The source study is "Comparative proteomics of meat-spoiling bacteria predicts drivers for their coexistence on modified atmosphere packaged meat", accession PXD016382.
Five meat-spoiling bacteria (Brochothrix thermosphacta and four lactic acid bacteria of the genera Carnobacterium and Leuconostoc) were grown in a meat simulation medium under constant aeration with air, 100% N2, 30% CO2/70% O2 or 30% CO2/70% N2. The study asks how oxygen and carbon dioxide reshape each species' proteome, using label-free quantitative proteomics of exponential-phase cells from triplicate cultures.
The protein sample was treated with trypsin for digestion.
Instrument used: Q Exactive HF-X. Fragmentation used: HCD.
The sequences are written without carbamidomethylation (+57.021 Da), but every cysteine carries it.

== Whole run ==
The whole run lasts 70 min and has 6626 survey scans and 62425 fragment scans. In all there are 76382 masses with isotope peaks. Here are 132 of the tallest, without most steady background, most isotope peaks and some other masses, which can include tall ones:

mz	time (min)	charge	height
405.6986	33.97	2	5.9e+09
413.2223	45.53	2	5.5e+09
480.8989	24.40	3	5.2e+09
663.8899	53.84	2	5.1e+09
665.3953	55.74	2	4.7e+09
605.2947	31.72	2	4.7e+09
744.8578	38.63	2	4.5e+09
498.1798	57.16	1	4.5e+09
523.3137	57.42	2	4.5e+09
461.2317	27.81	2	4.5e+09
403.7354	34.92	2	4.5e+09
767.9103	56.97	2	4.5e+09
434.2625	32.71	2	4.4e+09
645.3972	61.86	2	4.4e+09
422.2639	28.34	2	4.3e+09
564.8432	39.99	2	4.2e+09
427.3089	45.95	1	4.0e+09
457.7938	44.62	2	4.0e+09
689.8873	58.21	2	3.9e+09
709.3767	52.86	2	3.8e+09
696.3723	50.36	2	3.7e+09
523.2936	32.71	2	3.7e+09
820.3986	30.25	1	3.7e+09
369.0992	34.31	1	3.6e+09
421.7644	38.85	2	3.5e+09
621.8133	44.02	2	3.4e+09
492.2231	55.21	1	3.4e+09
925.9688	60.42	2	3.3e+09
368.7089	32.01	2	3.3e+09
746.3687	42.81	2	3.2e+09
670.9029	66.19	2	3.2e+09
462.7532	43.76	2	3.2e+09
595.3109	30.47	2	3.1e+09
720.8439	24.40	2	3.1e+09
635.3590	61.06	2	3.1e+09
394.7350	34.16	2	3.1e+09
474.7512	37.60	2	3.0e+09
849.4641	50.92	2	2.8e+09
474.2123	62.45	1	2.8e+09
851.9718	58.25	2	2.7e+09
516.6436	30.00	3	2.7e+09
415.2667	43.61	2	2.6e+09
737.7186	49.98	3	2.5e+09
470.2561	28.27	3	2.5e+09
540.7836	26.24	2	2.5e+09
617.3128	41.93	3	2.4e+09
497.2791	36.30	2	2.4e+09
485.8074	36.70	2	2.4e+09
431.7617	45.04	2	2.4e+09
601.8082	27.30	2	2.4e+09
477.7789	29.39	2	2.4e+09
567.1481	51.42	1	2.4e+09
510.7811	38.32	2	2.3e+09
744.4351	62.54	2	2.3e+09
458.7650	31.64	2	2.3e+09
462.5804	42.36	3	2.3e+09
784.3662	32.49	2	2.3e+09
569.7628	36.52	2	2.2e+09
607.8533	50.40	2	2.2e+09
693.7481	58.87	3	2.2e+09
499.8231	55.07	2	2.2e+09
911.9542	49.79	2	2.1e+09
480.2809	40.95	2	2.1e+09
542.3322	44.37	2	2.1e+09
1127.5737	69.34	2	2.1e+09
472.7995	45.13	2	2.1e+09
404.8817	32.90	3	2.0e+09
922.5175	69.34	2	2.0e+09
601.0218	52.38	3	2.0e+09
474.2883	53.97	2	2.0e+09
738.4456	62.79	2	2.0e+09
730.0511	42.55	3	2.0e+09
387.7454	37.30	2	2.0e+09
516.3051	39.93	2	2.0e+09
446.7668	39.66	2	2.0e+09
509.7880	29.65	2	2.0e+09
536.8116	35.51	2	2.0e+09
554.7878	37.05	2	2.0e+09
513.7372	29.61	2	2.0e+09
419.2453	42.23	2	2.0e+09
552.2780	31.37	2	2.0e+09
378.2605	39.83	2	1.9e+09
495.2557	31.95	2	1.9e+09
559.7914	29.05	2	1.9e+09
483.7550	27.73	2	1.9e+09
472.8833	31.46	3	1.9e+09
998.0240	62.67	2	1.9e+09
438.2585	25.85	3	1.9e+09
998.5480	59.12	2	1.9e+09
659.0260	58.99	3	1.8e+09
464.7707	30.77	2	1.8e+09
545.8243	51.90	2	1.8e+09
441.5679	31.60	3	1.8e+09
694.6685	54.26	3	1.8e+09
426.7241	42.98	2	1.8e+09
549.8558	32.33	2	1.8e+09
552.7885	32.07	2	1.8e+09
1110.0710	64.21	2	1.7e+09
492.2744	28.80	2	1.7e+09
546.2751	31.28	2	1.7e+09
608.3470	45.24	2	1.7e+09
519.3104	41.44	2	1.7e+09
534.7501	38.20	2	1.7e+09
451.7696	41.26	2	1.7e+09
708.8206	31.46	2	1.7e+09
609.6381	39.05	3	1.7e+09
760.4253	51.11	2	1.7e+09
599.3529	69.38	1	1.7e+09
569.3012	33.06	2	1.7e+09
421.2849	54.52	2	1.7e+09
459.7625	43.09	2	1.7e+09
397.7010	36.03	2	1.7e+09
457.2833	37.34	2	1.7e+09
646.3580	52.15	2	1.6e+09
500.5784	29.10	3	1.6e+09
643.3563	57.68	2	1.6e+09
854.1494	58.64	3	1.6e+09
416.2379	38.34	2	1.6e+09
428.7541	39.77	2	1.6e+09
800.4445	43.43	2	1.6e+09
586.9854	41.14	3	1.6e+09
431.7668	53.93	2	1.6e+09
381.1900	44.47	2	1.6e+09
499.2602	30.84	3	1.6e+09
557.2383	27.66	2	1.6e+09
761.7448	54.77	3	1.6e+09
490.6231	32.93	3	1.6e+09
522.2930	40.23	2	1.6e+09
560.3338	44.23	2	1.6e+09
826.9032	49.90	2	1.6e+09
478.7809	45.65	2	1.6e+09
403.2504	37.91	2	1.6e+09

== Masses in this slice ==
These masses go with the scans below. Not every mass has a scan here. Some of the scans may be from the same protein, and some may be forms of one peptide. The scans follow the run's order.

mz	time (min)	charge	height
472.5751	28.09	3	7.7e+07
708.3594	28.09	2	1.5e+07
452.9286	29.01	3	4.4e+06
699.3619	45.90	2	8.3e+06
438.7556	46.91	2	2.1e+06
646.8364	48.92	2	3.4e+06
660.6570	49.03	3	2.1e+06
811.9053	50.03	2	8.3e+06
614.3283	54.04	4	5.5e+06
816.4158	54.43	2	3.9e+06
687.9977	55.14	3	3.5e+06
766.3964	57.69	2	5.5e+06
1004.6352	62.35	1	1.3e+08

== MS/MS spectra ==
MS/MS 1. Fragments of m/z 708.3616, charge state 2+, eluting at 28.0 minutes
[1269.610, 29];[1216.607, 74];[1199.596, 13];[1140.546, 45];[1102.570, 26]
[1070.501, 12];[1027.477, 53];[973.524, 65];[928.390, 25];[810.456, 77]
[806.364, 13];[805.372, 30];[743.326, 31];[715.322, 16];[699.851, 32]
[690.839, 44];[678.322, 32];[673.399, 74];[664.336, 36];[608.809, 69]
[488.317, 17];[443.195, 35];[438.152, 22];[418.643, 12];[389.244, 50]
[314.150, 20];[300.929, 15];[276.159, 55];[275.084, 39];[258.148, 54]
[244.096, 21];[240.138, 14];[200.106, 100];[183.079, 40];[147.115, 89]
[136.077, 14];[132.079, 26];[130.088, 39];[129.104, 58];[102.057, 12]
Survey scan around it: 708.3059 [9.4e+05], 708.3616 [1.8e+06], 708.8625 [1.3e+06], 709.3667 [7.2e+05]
Candidate: AQNEYHGQVLEK (very high, 99%)
Annotated peaks: b2 (200.106); y1 (147.115); y7 (810.456); y10 (1216.607); y6 (673.399); y10(2+) (608.809); y8 (973.524); y1-18 (129.104); y2 (276.159); y2-18 (258.148); b9 (1027.477); y3 (389.244); b10 (1140.546); b2-17 (183.079); y1-17 (130.088); b4 (443.195); precursor-17(2+) (699.851); b6 (743.326); b11 (1269.610); y9 (1102.570); int NE (244.096); b3 (314.150); y4 (488.317); a6 (715.322); Y immonium (136.077); y10-17 (1199.596); E immonium (102.057)

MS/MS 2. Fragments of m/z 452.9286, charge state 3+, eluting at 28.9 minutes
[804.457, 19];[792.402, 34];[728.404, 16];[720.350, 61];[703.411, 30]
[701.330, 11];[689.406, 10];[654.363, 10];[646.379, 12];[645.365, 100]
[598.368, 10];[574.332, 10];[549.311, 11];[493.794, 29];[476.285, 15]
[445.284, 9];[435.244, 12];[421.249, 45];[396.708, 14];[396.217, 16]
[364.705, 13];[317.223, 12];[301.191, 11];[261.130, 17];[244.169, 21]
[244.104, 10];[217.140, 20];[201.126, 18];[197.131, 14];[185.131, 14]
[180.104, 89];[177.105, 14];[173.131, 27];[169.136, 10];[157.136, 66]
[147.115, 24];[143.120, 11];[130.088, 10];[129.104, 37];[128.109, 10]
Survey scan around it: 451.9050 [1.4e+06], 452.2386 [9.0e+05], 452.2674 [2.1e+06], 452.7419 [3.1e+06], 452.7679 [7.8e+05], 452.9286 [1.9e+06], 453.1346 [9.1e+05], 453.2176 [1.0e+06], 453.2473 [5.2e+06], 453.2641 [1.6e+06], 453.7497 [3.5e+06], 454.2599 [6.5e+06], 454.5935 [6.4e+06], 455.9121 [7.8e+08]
Candidate: AGIEPYKPKEPK (high, 90%)
Annotated peaks: y8(2+) (493.794); y1 (147.115); y2 (244.169); y9-18(2+) (549.311); y1-17 (130.088); y5 (598.368)

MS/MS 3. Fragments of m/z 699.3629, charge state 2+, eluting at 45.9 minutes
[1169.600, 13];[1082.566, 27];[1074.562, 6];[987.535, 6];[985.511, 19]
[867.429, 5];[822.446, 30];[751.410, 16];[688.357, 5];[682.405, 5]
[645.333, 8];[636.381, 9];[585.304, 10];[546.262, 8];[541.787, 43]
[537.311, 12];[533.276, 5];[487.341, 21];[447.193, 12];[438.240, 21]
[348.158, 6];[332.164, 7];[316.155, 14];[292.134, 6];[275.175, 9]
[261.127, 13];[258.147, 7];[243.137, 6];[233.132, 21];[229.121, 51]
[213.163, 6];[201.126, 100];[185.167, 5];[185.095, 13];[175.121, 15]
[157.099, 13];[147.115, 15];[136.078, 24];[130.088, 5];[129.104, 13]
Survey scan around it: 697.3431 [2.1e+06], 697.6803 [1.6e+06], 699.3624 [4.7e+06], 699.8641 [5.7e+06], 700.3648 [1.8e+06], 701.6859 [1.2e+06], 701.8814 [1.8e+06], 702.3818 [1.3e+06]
Candidate: DISPYADVVYQK (very high, 99%)
Annotated peaks: a2 (201.126); b2 (229.121); y9(2+) (541.787); y7 (822.446); y9 (1082.566); Y immonium (136.078); y3 (438.240); int PY-28 (233.132); y8 (985.511); y6 (751.410); y1 (147.115); b3 (316.155); int SP (185.095); y1-18 (129.104); int SP-28 (157.099); int PY (261.127); y10 (1169.600); y4 (537.311); int PYAD (447.193); y10(2+) (585.304); y2 (275.175); y5 (636.381); int PYADVV (645.333); int PYADV (546.262); int PYA (332.164); y2-17 (258.147); int SPY (348.158); int YQ (292.134); y1-17 (130.088); y9-17(2+) (533.276)

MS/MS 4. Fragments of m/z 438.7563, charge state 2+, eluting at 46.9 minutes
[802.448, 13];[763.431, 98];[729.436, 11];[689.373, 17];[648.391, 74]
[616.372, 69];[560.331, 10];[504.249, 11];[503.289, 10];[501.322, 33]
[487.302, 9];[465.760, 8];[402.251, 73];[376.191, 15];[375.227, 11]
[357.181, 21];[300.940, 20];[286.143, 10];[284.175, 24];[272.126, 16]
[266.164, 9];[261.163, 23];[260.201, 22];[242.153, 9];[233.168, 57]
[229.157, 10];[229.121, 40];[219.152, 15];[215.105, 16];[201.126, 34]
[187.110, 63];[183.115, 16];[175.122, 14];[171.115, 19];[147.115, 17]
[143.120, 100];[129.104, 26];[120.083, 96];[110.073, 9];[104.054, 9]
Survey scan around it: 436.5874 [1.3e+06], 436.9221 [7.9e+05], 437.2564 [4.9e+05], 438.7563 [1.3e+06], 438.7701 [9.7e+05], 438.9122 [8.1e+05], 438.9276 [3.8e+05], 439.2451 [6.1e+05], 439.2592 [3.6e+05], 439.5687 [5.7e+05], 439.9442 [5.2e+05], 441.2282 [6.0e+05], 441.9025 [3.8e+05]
Candidate: IDFVGGIR (very high, 99%)
Annotated peaks: F immonium (120.083); y6 (648.391); y4 (402.251); b2 (229.121); a2 (201.126); y5 (501.322); b3 (376.191); y1 (175.122)

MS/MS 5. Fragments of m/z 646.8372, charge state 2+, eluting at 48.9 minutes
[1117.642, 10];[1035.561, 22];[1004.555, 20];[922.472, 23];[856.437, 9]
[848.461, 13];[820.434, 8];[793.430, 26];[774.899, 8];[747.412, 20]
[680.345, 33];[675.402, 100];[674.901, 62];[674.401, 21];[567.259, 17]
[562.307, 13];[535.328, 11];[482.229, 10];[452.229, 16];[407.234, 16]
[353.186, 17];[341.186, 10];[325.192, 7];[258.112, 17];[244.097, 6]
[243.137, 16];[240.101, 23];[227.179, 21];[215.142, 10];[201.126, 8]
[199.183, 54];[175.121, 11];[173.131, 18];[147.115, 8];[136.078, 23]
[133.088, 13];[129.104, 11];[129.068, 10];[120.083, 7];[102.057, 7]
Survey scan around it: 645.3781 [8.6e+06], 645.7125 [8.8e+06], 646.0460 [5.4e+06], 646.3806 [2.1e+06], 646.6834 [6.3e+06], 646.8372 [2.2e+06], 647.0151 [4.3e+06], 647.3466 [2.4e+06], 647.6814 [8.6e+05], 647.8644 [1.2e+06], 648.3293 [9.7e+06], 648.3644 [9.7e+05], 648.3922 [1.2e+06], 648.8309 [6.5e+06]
Candidate: EQLEILDYNR (very high, 99%)
Annotated peaks: y5 (680.345); y6 (793.430); Y immonium (136.078); y7 (922.472); b2-18 (240.101); y8 (1035.561); b3-18 (353.186); y4 (567.259); b2 (258.112); y3 (452.229); y1 (175.121); b4-18 (482.229); a1 (102.057)
Probably mixed in: ILYGMNELGVTPDKPYK (3+, m/z 646.68): y1 (147.115); b2 (227.179); y3 (407.234); y4 (535.328); y6 (747.412); y7 (848.461); y9 (1004.555); y10 (1117.642)

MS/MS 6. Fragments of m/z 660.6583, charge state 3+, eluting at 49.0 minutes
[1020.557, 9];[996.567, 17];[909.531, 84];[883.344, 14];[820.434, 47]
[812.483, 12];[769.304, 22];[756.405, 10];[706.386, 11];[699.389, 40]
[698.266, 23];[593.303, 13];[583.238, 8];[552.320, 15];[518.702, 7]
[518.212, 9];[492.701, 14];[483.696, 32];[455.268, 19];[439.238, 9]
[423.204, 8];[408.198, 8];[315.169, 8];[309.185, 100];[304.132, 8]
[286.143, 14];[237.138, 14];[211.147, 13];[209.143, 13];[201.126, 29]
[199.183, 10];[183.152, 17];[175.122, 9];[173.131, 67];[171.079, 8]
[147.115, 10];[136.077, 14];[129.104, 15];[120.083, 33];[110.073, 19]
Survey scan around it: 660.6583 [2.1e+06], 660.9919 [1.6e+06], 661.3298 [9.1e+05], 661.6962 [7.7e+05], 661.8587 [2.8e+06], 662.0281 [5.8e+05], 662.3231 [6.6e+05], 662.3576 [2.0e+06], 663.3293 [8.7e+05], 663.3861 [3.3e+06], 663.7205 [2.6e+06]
Candidate: HVDACDANTSPIFLTYR (very high, 99%)
Annotated peaks: y7 (909.531); y5 (699.389); F immonium (120.083); b9-18(2+) (483.696); b6 (698.266); b7 (769.304); H immonium (110.073); y7(2+) (455.268); y8 (996.567); int PI-28 (183.152); y4 (552.320); b8 (883.344); b9(2+) (492.701); b2 (237.138); Y immonium (136.077); int VDA (286.143); a2 (209.143); int PI (211.147); y6 (812.483); y3 (439.238); y1 (175.122); b4 (423.204); b5 (583.238)

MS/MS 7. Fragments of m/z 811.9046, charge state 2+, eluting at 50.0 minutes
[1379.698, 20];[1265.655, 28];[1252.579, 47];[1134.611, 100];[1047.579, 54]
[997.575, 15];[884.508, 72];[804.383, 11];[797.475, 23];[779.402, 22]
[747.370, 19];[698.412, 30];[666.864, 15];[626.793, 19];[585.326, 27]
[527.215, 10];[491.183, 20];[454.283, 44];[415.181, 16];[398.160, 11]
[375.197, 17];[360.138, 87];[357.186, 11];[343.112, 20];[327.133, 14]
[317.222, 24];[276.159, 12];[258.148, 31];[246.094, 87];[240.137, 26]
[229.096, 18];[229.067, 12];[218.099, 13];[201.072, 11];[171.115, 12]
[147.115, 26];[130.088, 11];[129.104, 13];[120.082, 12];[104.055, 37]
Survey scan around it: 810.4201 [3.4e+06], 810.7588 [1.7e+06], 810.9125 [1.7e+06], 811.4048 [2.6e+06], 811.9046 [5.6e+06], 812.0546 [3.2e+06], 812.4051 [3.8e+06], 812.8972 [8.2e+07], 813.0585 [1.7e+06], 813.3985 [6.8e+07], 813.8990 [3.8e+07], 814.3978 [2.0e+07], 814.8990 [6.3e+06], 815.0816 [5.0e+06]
Candidate: VASLPYDVMNSAEAR (moderate, 75%)
Annotated peaks: y11 (1252.579); M immonium (104.055); b3 (258.148); b3-18 (240.137); y11(2+) (626.793); b2 (171.115)
Probably mixed in: MNNMSYSVLMHGLK (2+, m/z 812.90): y1 (147.115); b2 (246.094); y3 (317.222); b3 (360.138); y4 (454.283); b4 (491.183); y5 (585.326); y6 (698.412); y7 (797.475); y8 (884.508); y9 (1047.579); y10 (1134.611); y11 (1265.655); y12 (1379.698)

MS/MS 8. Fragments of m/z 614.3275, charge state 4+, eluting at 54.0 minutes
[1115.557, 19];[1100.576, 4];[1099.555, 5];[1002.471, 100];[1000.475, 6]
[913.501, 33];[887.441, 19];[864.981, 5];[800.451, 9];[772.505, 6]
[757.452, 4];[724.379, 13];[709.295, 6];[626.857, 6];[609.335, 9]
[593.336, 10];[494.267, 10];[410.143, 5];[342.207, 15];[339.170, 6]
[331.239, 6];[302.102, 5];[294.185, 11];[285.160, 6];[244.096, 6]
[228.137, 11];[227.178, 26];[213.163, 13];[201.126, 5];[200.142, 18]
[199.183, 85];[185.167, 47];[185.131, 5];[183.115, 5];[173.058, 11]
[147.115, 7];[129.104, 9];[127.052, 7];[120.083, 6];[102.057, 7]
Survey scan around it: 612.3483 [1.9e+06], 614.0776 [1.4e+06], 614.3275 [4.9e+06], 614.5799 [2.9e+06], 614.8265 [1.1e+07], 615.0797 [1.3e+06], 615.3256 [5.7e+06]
Candidate: VIGDENPESFLHIDKAEIDLAK with an M+1 precursor (high, 85%)
Annotated peaks: a2 (185.167); y16(2+) (913.501); y2-18 (200.142); int IDL (342.207); b2 (213.163); y14(2+) (800.451); y1-18 (129.104); y16(3+) (609.335); y1 (147.115); E immonium (102.057); y11(2+) (626.857); y3 (331.239); F immonium (120.083); y15(2+) (864.981); int GDE (302.102); y2-17 (201.126)

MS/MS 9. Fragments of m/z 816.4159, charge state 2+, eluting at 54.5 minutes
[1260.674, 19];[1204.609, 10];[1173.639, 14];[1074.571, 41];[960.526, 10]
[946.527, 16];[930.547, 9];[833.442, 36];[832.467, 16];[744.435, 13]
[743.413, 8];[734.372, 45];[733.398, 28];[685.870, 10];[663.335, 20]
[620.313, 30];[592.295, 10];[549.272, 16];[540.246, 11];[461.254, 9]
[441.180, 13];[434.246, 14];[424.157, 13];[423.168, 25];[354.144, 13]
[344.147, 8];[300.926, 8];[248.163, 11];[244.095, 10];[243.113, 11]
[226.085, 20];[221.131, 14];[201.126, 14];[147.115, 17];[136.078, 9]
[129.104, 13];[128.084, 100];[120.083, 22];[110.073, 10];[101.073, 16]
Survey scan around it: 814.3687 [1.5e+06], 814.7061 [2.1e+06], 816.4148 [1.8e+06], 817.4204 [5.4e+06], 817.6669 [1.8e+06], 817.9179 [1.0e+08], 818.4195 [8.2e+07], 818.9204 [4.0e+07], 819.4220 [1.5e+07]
Candidate: ENQSVNQVIADWTK (very high, 99%)
Annotated peaks: y9 (1074.571); y5 (620.313); y6 (733.398); b2-18 (226.085); y11 (1260.674); y1 (147.115); y7 (832.467); y4 (549.272); Q immonium (101.073); y10 (1173.639); y3 (434.246); b3-18 (354.144); b4-18 (441.180); y1-18 (129.104); int NQ (243.113); y2 (248.163); b5-18 (540.246); y8 (960.526); b2 (244.095); y12-18(2+) (685.870)

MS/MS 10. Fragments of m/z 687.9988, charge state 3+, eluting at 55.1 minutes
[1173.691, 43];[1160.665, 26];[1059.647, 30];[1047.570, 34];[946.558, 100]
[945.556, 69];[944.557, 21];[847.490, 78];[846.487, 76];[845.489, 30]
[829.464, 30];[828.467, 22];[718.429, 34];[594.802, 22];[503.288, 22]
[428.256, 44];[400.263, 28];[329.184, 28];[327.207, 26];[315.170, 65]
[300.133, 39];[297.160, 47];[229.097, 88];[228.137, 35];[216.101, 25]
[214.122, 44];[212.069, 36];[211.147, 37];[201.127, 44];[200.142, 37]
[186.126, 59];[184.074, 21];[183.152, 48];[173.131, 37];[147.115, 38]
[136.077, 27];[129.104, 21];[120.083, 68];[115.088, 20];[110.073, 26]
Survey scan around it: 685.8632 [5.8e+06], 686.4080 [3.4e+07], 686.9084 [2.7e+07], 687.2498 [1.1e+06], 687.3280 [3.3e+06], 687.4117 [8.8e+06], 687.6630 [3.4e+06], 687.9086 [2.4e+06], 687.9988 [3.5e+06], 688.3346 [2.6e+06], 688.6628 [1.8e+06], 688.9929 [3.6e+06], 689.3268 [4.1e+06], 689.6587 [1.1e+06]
Candidate: no confident match

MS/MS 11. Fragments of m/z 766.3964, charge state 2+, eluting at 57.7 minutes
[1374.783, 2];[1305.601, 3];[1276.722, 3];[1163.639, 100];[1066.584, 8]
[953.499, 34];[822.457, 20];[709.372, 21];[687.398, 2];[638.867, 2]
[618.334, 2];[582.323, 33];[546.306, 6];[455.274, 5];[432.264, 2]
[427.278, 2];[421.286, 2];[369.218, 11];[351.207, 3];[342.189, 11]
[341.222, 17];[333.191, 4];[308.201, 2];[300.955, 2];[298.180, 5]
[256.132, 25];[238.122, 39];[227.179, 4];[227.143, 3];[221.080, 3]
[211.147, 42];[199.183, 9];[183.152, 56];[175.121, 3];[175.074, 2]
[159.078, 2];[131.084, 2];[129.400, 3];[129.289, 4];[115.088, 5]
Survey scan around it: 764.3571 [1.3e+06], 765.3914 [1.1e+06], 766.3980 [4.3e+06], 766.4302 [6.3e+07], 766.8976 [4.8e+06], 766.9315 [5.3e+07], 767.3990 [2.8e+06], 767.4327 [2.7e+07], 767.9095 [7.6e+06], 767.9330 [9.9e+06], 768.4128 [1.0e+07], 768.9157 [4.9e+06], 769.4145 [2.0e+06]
Candidate: LLSGLFVHDLESSD (low, 60%)
Annotated peaks: a2 (199.183); b2 (227.179); y2 (221.080); y12 (1305.601)

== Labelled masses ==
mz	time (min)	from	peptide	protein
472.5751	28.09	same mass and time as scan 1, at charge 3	AQNEYHGQVLEK	TrkA family potassium uptake protein (A0AAW9K6M1)
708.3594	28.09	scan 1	AQNEYHGQVLEK	TrkA family potassium uptake protein (A0AAW9K6M1)
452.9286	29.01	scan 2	AGIEPYKPKEPK	DUF1015 family protein (A0AAW9JYB5)
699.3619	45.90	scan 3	DISPYADVVYQK	DUF1015 family protein (A0AAW9JYB5)
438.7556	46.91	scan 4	IDFVGGIR	DUF1015 family protein (A0AAW9JYB5)
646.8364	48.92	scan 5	EQLEILDYNR	DUF1015 family protein (A0AAW9JYB5)
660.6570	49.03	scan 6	HVDACDANTSPIFLTYR	DUF1015 family protein (A0AAW9JYB5)
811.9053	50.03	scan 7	VASLPYDVMNSAEAR (uncertain)	DUF1015 family protein (A0AAW9JYB5), if the peptide is right
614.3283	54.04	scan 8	VIGDENPESFLHIDKAEIDLAK with an M+1 precursor	DUF1015 family protein (A0AAW9JYB5)
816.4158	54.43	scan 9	ENQSVNQVIADWTK	DUF1015 family protein (A0AAW9JYB5)
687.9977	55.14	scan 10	no label	-
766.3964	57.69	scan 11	LLSGLFVHDLESSD (uncertain)	DUF1015 family protein (A0AAW9JYB5), if the peptide is right
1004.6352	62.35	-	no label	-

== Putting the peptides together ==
- Scans 2, 3, 4, 5, 6, 8 and 9: 7 peptides of DUF1015 family protein (RAK27_00850, A0AAW9JYB5). These scans cover residues 35-68, 136-166, 250-259, 282-293 and 346-353 of its 415 residues. Scans 7 and 11 may belong here too.